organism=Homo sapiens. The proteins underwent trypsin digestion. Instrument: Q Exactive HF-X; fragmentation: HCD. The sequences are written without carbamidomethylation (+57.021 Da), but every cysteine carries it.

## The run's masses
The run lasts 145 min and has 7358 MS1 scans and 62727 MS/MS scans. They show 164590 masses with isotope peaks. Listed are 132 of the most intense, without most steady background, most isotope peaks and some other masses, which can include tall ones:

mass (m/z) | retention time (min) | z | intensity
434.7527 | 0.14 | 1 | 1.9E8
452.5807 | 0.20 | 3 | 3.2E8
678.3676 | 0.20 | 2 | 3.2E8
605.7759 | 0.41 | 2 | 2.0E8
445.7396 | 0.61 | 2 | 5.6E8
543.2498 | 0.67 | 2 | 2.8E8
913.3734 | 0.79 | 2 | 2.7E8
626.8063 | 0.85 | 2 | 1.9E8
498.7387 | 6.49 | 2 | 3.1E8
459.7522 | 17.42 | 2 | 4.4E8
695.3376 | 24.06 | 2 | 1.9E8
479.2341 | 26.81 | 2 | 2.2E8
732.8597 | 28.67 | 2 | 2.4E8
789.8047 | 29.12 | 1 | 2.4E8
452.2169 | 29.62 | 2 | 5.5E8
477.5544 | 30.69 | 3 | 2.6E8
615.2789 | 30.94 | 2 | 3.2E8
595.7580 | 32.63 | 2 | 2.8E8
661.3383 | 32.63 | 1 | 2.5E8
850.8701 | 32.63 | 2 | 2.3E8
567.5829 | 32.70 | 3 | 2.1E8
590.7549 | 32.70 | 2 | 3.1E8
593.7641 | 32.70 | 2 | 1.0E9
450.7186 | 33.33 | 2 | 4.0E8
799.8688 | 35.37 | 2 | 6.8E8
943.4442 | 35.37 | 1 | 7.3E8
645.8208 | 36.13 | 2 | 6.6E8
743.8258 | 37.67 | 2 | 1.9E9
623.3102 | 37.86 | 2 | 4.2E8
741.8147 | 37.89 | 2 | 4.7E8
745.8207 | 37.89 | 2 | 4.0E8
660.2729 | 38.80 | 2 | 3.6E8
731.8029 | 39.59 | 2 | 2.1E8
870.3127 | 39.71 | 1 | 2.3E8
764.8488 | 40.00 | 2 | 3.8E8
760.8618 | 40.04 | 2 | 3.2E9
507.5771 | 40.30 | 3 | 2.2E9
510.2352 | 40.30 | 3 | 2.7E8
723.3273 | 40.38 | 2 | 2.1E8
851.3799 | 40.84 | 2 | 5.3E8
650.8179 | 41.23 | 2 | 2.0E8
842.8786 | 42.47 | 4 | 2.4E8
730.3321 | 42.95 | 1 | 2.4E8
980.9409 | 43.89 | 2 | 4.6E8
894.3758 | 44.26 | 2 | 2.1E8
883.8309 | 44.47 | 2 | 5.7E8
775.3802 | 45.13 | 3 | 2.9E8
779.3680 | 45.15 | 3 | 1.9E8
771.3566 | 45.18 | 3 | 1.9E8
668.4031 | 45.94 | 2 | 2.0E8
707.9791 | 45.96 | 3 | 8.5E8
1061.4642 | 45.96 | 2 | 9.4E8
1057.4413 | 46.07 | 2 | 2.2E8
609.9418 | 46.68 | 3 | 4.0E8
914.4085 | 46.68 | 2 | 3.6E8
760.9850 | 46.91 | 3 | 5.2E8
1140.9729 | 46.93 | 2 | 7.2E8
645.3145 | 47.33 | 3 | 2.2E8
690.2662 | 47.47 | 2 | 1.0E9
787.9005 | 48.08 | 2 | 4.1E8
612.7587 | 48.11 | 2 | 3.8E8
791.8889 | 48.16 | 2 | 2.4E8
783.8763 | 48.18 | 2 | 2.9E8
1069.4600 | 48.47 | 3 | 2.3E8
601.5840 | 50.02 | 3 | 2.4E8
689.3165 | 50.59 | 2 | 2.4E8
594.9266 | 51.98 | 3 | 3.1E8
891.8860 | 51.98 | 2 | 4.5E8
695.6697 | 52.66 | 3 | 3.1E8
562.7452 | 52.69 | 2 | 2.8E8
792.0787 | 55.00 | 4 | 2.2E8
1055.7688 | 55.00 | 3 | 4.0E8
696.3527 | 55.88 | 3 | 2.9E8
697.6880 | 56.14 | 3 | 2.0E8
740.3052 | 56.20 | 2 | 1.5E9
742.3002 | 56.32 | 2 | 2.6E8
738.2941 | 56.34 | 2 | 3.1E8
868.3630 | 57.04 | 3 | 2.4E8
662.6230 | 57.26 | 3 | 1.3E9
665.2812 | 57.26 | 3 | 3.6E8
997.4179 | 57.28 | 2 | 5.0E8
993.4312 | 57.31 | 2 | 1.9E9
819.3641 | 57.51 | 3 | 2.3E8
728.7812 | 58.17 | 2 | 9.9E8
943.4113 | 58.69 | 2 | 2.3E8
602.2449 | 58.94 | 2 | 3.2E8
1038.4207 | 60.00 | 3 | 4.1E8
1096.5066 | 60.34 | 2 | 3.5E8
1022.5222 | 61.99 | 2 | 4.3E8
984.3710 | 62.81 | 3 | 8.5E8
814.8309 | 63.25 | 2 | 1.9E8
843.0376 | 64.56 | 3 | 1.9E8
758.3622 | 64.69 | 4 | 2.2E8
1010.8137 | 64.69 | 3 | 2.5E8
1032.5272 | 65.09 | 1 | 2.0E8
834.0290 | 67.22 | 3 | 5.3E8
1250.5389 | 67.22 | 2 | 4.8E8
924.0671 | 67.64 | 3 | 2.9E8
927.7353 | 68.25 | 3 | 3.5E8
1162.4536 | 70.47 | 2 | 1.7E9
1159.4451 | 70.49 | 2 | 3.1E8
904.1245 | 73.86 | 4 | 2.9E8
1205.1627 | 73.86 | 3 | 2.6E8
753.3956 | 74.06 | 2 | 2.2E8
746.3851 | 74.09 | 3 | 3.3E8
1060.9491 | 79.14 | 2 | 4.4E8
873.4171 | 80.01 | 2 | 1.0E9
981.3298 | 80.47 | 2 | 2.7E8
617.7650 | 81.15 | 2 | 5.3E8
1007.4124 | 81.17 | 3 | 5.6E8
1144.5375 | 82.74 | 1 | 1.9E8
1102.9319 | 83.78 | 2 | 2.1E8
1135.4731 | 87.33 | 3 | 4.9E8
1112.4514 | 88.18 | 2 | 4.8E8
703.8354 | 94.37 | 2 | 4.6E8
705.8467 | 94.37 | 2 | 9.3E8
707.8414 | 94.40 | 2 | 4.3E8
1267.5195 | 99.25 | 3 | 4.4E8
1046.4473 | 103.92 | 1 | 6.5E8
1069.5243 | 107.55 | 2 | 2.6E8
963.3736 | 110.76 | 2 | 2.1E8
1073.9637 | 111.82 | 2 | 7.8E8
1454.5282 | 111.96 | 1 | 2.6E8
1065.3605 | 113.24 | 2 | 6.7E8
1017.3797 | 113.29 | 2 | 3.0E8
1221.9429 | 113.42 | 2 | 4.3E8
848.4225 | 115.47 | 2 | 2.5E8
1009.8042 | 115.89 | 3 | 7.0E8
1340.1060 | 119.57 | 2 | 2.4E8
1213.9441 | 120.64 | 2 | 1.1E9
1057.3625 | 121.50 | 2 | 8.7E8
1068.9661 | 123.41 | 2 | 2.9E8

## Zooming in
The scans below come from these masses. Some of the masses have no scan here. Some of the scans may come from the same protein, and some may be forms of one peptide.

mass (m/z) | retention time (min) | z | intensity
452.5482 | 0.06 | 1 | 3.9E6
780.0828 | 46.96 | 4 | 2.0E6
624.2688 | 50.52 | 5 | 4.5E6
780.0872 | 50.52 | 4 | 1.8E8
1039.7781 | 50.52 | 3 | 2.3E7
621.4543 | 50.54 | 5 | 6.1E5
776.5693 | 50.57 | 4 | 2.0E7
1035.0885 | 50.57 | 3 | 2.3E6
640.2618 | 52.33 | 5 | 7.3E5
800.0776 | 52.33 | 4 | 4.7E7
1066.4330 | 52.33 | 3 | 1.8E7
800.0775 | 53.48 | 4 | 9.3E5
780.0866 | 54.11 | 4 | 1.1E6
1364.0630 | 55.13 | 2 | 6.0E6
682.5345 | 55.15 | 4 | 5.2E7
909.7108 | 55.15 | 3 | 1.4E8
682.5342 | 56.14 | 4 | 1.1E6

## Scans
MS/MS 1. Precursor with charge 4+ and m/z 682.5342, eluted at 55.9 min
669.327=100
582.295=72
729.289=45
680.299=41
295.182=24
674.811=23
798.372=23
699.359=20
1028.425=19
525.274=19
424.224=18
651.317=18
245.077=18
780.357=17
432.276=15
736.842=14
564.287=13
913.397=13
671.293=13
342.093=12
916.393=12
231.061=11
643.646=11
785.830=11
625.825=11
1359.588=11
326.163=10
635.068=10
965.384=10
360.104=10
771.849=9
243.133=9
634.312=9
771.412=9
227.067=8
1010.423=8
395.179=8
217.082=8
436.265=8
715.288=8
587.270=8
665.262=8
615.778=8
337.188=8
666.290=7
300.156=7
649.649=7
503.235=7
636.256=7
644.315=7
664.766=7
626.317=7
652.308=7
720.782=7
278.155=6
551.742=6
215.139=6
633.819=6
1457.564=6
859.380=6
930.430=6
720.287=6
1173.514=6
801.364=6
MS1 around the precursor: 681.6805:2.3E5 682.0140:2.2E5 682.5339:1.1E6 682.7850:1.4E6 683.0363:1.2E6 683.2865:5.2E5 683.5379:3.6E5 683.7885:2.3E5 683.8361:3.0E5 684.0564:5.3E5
Peak annotations:
295.18,y2 +NR[Label:13C(6)]
424.22,y3 +E
525.27,y4 +T
582.30,y5 +G
669.33,y6 +S
798.37,y7 +E
913.40,y8 +D
1028.43,y9 +D
395.18,b3 +WAH
636.26,b10^2+
664.77,b11^2+ +G
1457.56,b12 +E
729.29,b12^2+
785.83,b13^2+ +I
965.38,b16^2+ +EDD
278.16,y2-17
564.29,y5-18
651.32,y6-18
326.16,y6-18^2+
780.36,y7-18
1010.42,y9-18
587.27,b10-98^2+
615.78,b11-98^2+
1359.59,b12-98
680.30,b12-98^2+
720.29,b12-18^2+
720.78,b12-17^2+
736.84,b13-98^2+
801.36,b14-98^2+
916.39,b16-98^2+
215.14,internal-EI-28
217.08,internal-ES
227.07,internal-ED-18
231.06,internal-DD
243.13,internal-EI
245.08,internal-ED
300.16,internal-GEI
342.09,internal-EDD-18
360.10,internal-EDD
665.26,b11^2+ iso1
Candidate sequences:
* WAHDK[Label:2H(4)]FS[Phospho]GEEGEIEDDESGTENR[Label:13C(6)] | 0.99
Protein: Thyroid hormone receptor-associated protein 3 (THRAP3, Q9Y2W1)

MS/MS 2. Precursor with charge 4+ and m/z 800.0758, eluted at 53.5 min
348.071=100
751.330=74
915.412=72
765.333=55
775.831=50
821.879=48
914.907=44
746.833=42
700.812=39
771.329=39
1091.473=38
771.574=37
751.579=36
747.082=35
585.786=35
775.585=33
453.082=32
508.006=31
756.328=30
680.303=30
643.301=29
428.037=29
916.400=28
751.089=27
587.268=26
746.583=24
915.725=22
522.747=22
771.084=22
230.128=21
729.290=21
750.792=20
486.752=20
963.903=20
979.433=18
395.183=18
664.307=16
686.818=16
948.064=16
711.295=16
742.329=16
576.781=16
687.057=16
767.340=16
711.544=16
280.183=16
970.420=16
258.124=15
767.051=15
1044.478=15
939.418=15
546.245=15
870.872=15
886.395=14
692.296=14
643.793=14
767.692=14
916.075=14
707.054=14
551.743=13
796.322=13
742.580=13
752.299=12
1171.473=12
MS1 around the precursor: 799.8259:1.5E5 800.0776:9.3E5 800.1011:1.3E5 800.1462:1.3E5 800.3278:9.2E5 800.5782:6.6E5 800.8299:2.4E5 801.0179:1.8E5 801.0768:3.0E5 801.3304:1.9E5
Peak annotations:
280.18,y2 +EK[Label:2H(4)]
486.75,y8^2+
692.30,y11^2+ +DES[Phospho]
870.87,y14^2+ +IED
963.90,y16^2+ +GE
258.12,b2 +WA
395.18,b3 +H
729.29,b12^2+
585.79,y10-98^2+
643.30,y11-98^2+
700.81,y12-98^2+
765.33,y13-98^2+
821.88,y14-98^2+
886.40,y15-98^2+
914.91,y16-98^2+
979.43,y17-98^2+
1044.48,b9-98
522.75,b9-98^2+
587.27,b10-98^2+
680.30,b12-98^2+
916.40,b16-98^2+
230.13,a2
775.59,precursor-98^4+
775.83,precursor-98^4+ iso1
915.41,y16-98^2+ iso1
Candidate sequences:
* WAHDK[Label:2H(4)]FS[Phospho]GEEGEIEDDES[Phospho]GTENR[Label:13C(6)]EEK[Label:2H(4)] | 0.70
* WAHDK[Label:2H(4)]FS[Phospho]GEEGEIEDDESGT[Phospho]ENR[Label:13C(6)]EEK[Label:2H(4)] | 0.20
The doubt is over which residue is modified.
Protein: Thyroid hormone receptor-associated protein 3 (THRAP3, Q9Y2W1)

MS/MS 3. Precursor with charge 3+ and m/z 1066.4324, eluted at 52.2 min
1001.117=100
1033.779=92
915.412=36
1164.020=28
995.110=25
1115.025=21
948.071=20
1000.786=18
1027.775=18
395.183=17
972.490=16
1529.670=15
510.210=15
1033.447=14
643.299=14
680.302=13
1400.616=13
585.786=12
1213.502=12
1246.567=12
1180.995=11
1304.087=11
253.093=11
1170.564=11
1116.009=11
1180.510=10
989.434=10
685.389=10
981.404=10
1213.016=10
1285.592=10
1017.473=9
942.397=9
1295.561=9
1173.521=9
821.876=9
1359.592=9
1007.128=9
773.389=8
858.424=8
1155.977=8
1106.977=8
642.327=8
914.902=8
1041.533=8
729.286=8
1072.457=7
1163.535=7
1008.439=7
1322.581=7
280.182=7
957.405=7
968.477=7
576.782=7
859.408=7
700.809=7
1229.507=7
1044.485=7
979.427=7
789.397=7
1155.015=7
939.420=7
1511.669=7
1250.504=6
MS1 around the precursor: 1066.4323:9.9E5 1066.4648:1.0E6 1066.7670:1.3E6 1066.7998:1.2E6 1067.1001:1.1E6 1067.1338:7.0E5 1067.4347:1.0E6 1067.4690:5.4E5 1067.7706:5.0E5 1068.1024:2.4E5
Peak annotations:
280.18,y2 +EK[Label:2H(4)]
685.39,y5 +NR[Label:13C(6)]E
972.49,y8 +GTE
395.18,b3 +WAH
510.21,b4 +D
642.33,b5 +K[Label:2H(4)]
789.40,b6 +F
729.29,b12^2+
1041.53,y9-98
1170.56,y10-98
585.79,y10-98^2+
1285.59,y11-98
643.30,y11-98^2+
1400.62,y12-98
700.81,y12-98^2+
1529.67,y13-98
821.88,y14-98^2+
914.90,y16-98^2+
979.43,y17-98^2+
1072.46,y19-98^2+
1229.51,y21-98^2+
1295.56,y22-98^2+
858.42,b7-98
1044.49,b9-98
1173.52,b10-98
1359.59,b12-98
680.30,b12-98^2+
1033.78,precursor-98^3+
253.09,internal-HD
Candidate sequences:
* WAHDK[Label:2H(4)]FS[Phospho]GEEGEIEDDES[Phospho]GTENR[Label:13C(6)]EEK[Label:2H(4)] | 0.95
Protein: Thyroid hormone receptor-associated protein 3 (THRAP3, Q9Y2W1)

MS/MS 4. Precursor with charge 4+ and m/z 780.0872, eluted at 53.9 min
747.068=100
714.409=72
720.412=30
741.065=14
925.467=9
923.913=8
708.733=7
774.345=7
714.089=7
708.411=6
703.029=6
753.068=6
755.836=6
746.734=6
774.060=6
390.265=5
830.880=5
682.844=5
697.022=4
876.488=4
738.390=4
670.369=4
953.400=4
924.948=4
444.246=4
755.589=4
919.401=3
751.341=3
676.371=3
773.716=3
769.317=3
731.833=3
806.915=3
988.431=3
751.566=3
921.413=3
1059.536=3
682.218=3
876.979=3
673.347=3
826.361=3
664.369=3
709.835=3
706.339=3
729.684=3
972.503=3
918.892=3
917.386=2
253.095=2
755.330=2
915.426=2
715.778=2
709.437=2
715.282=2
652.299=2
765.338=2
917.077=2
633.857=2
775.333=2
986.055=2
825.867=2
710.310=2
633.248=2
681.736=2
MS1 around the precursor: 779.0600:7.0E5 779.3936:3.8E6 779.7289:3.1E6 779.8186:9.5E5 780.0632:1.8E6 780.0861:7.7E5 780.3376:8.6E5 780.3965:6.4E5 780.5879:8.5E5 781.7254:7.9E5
Peak annotations:
972.50,y8
1059.54,y9 +S
652.30,y11^2+ +DE
774.35,y13^2+ +ED
830.88,y14^2+ +I
923.91,y16^2+ +GE
988.43,y17^2+ +E
765.34,y13-18^2+
915.43,b8-98
755.59,precursor-98^4+
755.84,precursor-98^4+ iso1
Candidate sequences:
* WAHDK[Label:2H(4)]FS[Phospho]GEEGEIEDDESGTENR[Label:13C(6)]EEK[Label:2H(4)] | 0.90
Protein: Thyroid hormone receptor-associated protein 3 (THRAP3, Q9Y2W1)

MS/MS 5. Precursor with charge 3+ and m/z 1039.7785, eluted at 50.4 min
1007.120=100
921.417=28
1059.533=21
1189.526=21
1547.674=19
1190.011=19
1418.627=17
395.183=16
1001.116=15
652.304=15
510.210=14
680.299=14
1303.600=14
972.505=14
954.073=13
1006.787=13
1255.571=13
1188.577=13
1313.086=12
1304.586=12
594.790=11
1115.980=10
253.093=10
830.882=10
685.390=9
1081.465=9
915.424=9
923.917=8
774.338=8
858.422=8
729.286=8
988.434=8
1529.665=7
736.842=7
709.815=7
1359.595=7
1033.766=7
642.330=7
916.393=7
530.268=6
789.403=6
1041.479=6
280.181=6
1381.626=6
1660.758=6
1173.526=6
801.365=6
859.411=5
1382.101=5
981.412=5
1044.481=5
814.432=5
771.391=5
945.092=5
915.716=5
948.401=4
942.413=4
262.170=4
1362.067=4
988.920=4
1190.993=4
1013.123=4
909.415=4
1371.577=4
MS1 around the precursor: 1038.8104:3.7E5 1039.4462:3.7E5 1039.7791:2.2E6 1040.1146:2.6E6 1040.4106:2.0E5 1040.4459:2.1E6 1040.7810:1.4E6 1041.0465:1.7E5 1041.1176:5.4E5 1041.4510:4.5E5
Same neutral mass as scan 4, in a different charge state, but 3 min earlier. Shared peaks include that scan's y8, y9, y11^2+, y13^2+, y14^2+, y16^2+ and y17^2+.
Peak annotations:
280.18,y2 +EK[Label:2H(4)]
685.39,y5 +NR[Label:13C(6)]E
814.43,y6 +E
972.51,y8 +GT
1059.53,y9 +S
530.27,y9^2+
1188.58,y10 +E
594.79,y10^2+
1303.60,y11 +D
652.30,y11^2+
1418.63,y12 +D
709.82,y12^2+
1547.67,y13 +E
774.34,y13^2+
1660.76,y14 +I
830.88,y14^2+
923.92,y16^2+ +GE
988.43,y17^2+ +E
1081.47,y19^2+ +GE
1362.07,y23^2+
954.07,y24^3+ +H
395.18,b3 +WAH
510.21,b4 +D
642.33,b5 +K[Label:2H(4)]
789.40,b6 +F
729.29,b12^2+
262.17,y2-18
1529.67,y13-18
1115.98,y20-98^2+
1255.57,y22-98^2+
1313.09,y23-98^2+
1381.63,y24-98^2+
771.39,b6-18
858.42,b7-98
1044.48,b9-98
1173.53,b10-98
1359.60,b12-98
680.30,b12-98^2+
736.84,b13-98^2+
801.37,b14-98^2+
916.39,b16-98^2+
1007.12,precursor-98^3+
1033.77,precursor-18^3+
253.09,internal-HD
Candidate sequences:
* WAHDK[Label:2H(4)]FS[Phospho]GEEGEIEDDESGTENR[Label:13C(6)]EEK[Label:2H(4)] | 0.95
Protein: Thyroid hormone receptor-associated protein 3 (THRAP3, Q9Y2W1)

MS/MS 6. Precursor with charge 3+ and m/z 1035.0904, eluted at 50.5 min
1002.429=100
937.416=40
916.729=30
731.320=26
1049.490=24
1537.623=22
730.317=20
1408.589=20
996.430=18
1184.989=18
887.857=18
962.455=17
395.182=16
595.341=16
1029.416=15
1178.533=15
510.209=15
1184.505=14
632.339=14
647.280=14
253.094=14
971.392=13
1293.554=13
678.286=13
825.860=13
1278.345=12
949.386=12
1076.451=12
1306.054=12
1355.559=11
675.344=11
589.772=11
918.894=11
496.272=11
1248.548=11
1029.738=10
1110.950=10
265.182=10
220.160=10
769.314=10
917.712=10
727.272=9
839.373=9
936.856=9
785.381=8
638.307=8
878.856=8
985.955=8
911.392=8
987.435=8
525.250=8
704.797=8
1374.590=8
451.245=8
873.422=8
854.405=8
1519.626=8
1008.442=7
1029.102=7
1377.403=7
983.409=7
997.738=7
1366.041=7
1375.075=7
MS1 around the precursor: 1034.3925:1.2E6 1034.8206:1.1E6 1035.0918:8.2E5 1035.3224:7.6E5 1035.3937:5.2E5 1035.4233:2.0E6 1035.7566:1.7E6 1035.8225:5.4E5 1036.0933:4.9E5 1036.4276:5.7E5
Against scan 5, this peptide measures about 14.06 Da lighter. Shared peaks include scan 5's b3 and b4. Moved by the same mass, divided by the ion's charge: scan 5's y24^3+ to 949.39.
Peak annotations:
675.34,y5
962.46,y8 +GTE
1049.49,y9 +S
525.25,y9^2+
1178.53,y10 +E
589.77,y10^2+
1293.55,y11 +D
647.28,y11^2+
1408.59,y12 +D
704.80,y12^2+
1537.62,y13 +E
769.31,y13^2+
825.86,y14^2+ +I
918.89,y16^2+ +GE
983.41,y17^2+ +E
1076.45,y19^2+ +GE
949.39,y24^3+
395.18,b3 +WAH
510.21,b4 +D
638.31,b5 +K
785.38,b6 +F
727.27,b12^2+
1519.63,y13-18
1110.95,y20-98^2+
1184.51,y21-98^2+
1248.55,y22-98^2+
1306.05,y23-98^2+
1374.59,y24-98^2+
854.41,b7-98
1355.56,b12-98
678.29,b12-98^2+
1002.43,precursor-98^3+
1029.10,precursor-18^3+
1029.42,precursor-17^3+
253.09,internal-HD
Candidate sequences:
* WAHDKFS[Phospho]GEEGEIEDDESGTENREEK | 0.98
Protein: Thyroid hormone receptor-associated protein 3 (THRAP3, Q9Y2W1)

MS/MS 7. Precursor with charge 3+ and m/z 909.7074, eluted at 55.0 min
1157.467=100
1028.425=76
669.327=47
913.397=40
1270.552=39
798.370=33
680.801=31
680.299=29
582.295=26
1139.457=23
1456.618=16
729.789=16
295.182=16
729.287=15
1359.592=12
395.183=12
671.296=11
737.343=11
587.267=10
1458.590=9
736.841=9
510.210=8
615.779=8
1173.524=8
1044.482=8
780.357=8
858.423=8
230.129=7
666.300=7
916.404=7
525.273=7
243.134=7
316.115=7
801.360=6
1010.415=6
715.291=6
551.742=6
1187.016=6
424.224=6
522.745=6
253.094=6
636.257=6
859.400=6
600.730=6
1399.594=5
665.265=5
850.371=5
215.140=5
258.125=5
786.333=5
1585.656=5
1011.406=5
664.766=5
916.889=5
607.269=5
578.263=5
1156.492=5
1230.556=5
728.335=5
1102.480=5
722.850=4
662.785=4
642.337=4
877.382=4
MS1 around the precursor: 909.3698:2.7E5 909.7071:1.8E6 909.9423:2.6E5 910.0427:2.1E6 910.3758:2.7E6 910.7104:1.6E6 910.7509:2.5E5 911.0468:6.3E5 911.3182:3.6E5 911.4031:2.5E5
The same neutral mass as scan 1, in a different charge state. The peaks in common include that scan's y2, y3, y4, y5, y6, y7, y8 and y9.
Peak annotations:
295.18,y2 +NR[Label:13C(6)]
424.22,y3 +E
525.27,y4 +T
582.30,y5 +G
669.33,y6 +S
798.37,y7 +E
913.40,y8 +D
1028.43,y9 +D
1157.47,y10 +E
1270.55,y11 +I
1399.59,y12 +E
1456.62,y13 +G
1585.66,y14 +E
258.13,b2 +WA
395.18,b3 +H
510.21,b4 +D
642.34,b5 +K[Label:2H(4)]
636.26,b10^2+
664.77,b11^2+ +G
729.29,b12^2+ +E
780.36,y7-18
1010.42,y9-18
1011.41,y9-17
1139.46,y10-18
858.42,b7-98
1044.48,b9-98
522.75,b9-98^2+
1173.52,b10-98
587.27,b10-98^2+
1230.56,b11-98
615.78,b11-98^2+
1359.59,b12-98
680.30,b12-98^2+
736.84,b13-98^2+
801.36,b14-98^2+
230.13,a2
215.14,internal-EI-28
243.13,internal-EI
253.09,internal-HD
316.12,internal-GEE
665.27,b11^2+ iso1
680.80,b12-98^2+ iso1
729.79,b12^2+ iso1
737.34,b13-98^2+ iso1
Candidate sequences:
* WAHDK[Label:2H(4)]FS[Phospho]GEEGEIEDDESGTENR[Label:13C(6)] | 0.99
Protein: Thyroid hormone receptor-associated protein 3 (THRAP3, Q9Y2W1)

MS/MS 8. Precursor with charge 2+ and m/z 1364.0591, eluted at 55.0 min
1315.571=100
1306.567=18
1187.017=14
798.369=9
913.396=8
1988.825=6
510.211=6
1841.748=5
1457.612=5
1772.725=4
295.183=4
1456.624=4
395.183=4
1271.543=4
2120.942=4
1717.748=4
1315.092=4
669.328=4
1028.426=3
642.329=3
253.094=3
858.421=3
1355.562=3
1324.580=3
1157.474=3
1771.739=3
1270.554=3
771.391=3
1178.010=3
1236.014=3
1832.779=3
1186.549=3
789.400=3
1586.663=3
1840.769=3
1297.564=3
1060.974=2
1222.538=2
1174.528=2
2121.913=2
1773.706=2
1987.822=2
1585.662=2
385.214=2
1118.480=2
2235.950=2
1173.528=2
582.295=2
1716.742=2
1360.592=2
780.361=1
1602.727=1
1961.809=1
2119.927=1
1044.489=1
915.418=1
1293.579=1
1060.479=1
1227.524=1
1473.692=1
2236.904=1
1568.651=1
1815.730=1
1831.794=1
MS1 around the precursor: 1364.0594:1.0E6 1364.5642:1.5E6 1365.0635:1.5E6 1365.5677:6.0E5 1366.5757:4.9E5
The same neutral mass as scan 7, at another charge and at about the same time. The peaks in common include that scan's y6, y7, y8, y9, y10, y11, y13 and y14.
Peak annotations:
295.18,y2 +NR[Label:13C(6)]
582.30,y5 +GTE
669.33,y6 +S
798.37,y7 +E
913.40,y8 +D
1028.43,y9 +D
1157.47,y10 +E
1270.55,y11 +I
1456.62,y13 +GE
1585.66,y14 +E
1771.74,y16 +GE
395.18,b3 +WAH
510.21,b4 +D
642.33,b5 +K[Label:2H(4)]
789.40,b6 +F
780.36,y7-18
1987.82,y18-98
2119.93,y19-98
1060.48,y19-98^2+
771.39,b6-18
858.42,b7-98
1044.49,b9-98
1173.53,b10-98
1716.74,b15-98
385.21,internal-HDK[Label:2H(4)]
1060.97,y19-98^2+ iso1
1174.53,b10-98 iso1
1586.66,y14 iso1
Candidate sequences:
* WAHDK[Label:2H(4)]FS[Phospho]GEEGEIEDDESGTENR[Label:13C(6)] | 0.99
Protein: Thyroid hormone receptor-associated protein 3 (THRAP3, Q9Y2W1)

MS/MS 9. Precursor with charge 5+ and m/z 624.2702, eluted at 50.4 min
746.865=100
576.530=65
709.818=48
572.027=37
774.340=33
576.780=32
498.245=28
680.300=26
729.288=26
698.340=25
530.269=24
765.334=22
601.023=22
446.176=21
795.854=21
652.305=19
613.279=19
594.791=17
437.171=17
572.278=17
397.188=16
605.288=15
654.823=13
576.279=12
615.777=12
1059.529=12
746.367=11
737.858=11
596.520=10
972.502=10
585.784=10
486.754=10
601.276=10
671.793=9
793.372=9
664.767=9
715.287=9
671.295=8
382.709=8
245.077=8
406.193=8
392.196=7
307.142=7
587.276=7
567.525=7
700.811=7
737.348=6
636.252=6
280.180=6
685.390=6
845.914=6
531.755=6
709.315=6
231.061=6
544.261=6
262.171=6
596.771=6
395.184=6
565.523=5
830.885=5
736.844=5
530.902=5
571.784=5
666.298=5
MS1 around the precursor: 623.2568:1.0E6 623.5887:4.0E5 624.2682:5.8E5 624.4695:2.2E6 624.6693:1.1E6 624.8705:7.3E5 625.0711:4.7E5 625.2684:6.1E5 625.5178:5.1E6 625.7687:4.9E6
Same neutral mass as scan 5, in a different charge state and at about the same time. Recurring here: that scan's y8, y9, y9^2+, y10^2+, y11^2+, y12^2+, y13^2+ and y14^2+.
Peak annotations:
280.18,y2 +EK[Label:2H(4)]
685.39,y5 +NR[Label:13C(6)]E
972.50,y8 +GTE
486.75,y8^2+
1059.53,y9 +S
530.27,y9^2+
594.79,y10^2+ +E
652.31,y11^2+ +D
709.82,y12^2+ +D
774.34,y13^2+ +E
830.89,y14^2+ +I
395.18,b3 +WAH
636.25,b10^2+
664.77,b11^2+ +G
729.29,b12^2+ +E
262.17,y2-18
392.20,y3-17
585.78,y10-18^2+
700.81,y12-18^2+
765.33,y13-18^2+
615.78,b11-98^2+
680.30,b12-98^2+
736.84,b13-98^2+
737.35,b13-98^2+ iso1
Candidate sequences:
* WAHDK[Label:2H(4)]FS[Phospho]GEEGEIEDDESGTENR[Label:13C(6)]EEK[Label:2H(4)] | 0.90
Protein: Thyroid hormone receptor-associated protein 3 (THRAP3, Q9Y2W1)

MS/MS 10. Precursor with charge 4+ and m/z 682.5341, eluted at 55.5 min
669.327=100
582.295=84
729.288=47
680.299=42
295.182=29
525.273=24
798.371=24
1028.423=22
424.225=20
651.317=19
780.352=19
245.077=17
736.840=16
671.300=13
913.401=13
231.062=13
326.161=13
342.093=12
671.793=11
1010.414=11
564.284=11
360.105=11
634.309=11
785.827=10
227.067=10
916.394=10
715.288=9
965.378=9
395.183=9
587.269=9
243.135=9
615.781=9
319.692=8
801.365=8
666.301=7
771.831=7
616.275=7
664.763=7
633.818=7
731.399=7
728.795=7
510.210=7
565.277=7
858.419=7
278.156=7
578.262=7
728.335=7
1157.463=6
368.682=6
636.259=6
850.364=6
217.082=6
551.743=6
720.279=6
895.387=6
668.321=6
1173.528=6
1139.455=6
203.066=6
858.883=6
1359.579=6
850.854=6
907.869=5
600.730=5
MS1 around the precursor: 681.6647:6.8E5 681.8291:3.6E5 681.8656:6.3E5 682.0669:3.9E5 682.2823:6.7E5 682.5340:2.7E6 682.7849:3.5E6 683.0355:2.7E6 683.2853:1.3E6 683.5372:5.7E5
Same precursor as scan 1 and at about the same time. Recurring here: scan 1's y2, y3, y4, y5, y6, y7, y8 and y9.
Peak annotations:
295.18,y2 +NR[Label:13C(6)]
424.23,y3 +E
525.27,y4 +T
582.30,y5 +G
669.33,y6 +S
798.37,y7 +E
913.40,y8 +D
1028.42,y9 +D
1157.46,y10 +E
395.18,b3 +WAH
510.21,b4 +D
636.26,b10^2+
664.76,b11^2+ +G
729.29,b12^2+ +E
785.83,b13^2+ +I
907.87,b15^2+ +ED
965.38,b16^2+ +D
278.16,y2-17
564.28,y5-18
651.32,y6-18
326.16,y6-18^2+
780.35,y7-18
895.39,y8-18
1010.41,y9-18
1139.46,y10-18
858.42,b7-98
1173.53,b10-98
587.27,b10-98^2+
615.78,b11-98^2+
1359.58,b12-98
680.30,b12-98^2+
720.28,b12-18^2+
736.84,b13-98^2+
801.37,b14-98^2+
858.88,b15-98^2+
916.39,b16-98^2+
203.07,internal-DD-28
217.08,internal-ES
227.07,internal-ED-18
231.06,internal-DD
243.14,internal-EI
245.08,internal-ED
342.09,internal-EDD-18
360.11,internal-EDD
Candidate sequences:
* WAHDK[Label:2H(4)]FS[Phospho]GEEGEIEDDESGTENR[Label:13C(6)] | 0.99
Protein: Thyroid hormone receptor-associated protein 3 (THRAP3, Q9Y2W1)

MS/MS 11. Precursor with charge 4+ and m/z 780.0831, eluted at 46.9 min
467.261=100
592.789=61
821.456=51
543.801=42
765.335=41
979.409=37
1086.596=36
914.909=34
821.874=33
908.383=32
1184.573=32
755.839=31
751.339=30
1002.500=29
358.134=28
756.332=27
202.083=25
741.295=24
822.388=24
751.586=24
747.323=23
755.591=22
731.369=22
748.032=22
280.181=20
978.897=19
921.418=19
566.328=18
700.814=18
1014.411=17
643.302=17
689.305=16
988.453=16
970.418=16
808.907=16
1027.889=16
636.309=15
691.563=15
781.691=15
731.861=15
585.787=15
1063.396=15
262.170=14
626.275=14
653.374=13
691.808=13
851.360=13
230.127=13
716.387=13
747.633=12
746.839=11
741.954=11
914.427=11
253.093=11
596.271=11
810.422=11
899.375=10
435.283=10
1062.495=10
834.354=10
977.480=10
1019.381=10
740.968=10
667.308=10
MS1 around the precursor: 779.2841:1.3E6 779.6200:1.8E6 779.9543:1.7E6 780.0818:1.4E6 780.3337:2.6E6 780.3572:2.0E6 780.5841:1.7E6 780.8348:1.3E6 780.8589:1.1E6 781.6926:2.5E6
Peak annotations:
280.18,y2 +EK[Label:2H(4)]
908.38,y23^3+
1062.50,b9
596.27,b10^2+ +E
689.31,b12^2+ +GE
262.17,y2-18
585.79,y10-98^2+
643.30,y11-98^2+
700.81,y12-98^2+
741.30,y12-17^2+
765.34,y13-98^2+
821.87,y14-98^2+
914.91,y16-98^2+
230.13,a2
755.59,precursor-98^4+
755.84,precursor-98^4+ iso1
Candidate sequences:
* WAHDK[Label:2H(4)]FSGEEGEIEDDES[Phospho]GTENR[Label:13C(6)]EEK[Label:2H(4)] | 0.60
* WAHDK[Label:2H(4)]FSGEEGEIEDDESGT[Phospho]ENR[Label:13C(6)]EEK[Label:2H(4)] | 0.30
The doubt is over which residue is modified.
Protein: Thyroid hormone receptor-associated protein 3 (THRAP3, Q9Y2W1)

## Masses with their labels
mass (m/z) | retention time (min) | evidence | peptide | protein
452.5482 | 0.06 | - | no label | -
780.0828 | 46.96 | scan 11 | WAHDK[Label:2H(4)]FSGEEGEIEDDES[Phospho]GTENR[Label:13C(6)]EEK[Label:2H(4)] (site uncertain) | THRAP3
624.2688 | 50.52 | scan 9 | WAHDK[Label:2H(4)]FS[Phospho]GEEGEIEDDESGTENR[Label:13C(6)]EEK[Label:2H(4)] | THRAP3
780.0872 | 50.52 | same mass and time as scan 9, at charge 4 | WAHDK[Label:2H(4)]FS[Phospho]GEEGEIEDDESGTENR[Label:13C(6)]EEK[Label:2H(4)] | THRAP3
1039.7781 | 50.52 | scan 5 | WAHDK[Label:2H(4)]FS[Phospho]GEEGEIEDDESGTENR[Label:13C(6)]EEK[Label:2H(4)] | THRAP3
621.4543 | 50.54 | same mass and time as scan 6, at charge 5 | WAHDKFS[Phospho]GEEGEIEDDESGTENREEK | THRAP3
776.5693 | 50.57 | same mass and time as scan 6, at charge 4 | WAHDKFS[Phospho]GEEGEIEDDESGTENREEK | THRAP3
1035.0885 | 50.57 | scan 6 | WAHDKFS[Phospho]GEEGEIEDDESGTENREEK | THRAP3
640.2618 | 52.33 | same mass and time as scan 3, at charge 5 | WAHDK[Label:2H(4)]FS[Phospho]GEEGEIEDDES[Phospho]GTENR[Label:13C(6)]EEK[Label:2H(4)] | THRAP3
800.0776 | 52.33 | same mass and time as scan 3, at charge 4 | WAHDK[Label:2H(4)]FS[Phospho]GEEGEIEDDES[Phospho]GTENR[Label:13C(6)]EEK[Label:2H(4)] | THRAP3
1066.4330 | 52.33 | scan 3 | WAHDK[Label:2H(4)]FS[Phospho]GEEGEIEDDES[Phospho]GTENR[Label:13C(6)]EEK[Label:2H(4)] | THRAP3
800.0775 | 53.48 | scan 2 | WAHDK[Label:2H(4)]FS[Phospho]GEEGEIEDDES[Phospho]GTENR[Label:13C(6)]EEK[Label:2H(4)] (site uncertain) | THRAP3
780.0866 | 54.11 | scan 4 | WAHDK[Label:2H(4)]FS[Phospho]GEEGEIEDDESGTENR[Label:13C(6)]EEK[Label:2H(4)] | THRAP3
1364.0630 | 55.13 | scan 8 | WAHDK[Label:2H(4)]FS[Phospho]GEEGEIEDDESGTENR[Label:13C(6)] | THRAP3
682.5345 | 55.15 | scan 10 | WAHDK[Label:2H(4)]FS[Phospho]GEEGEIEDDESGTENR[Label:13C(6)] | THRAP3
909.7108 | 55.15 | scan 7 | WAHDK[Label:2H(4)]FS[Phospho]GEEGEIEDDESGTENR[Label:13C(6)] | THRAP3
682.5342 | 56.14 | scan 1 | WAHDK[Label:2H(4)]FS[Phospho]GEEGEIEDDESGTENR[Label:13C(6)] | THRAP3

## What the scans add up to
- Scans 1, 2, 3, 4, 5, 6, 7, 8, 9, 10 and 11: 2 peptides of Thyroid hormone receptor-associated protein 3 (THRAP3, Q9Y2W1). These scans cover residues 922-947 of its 955 residues.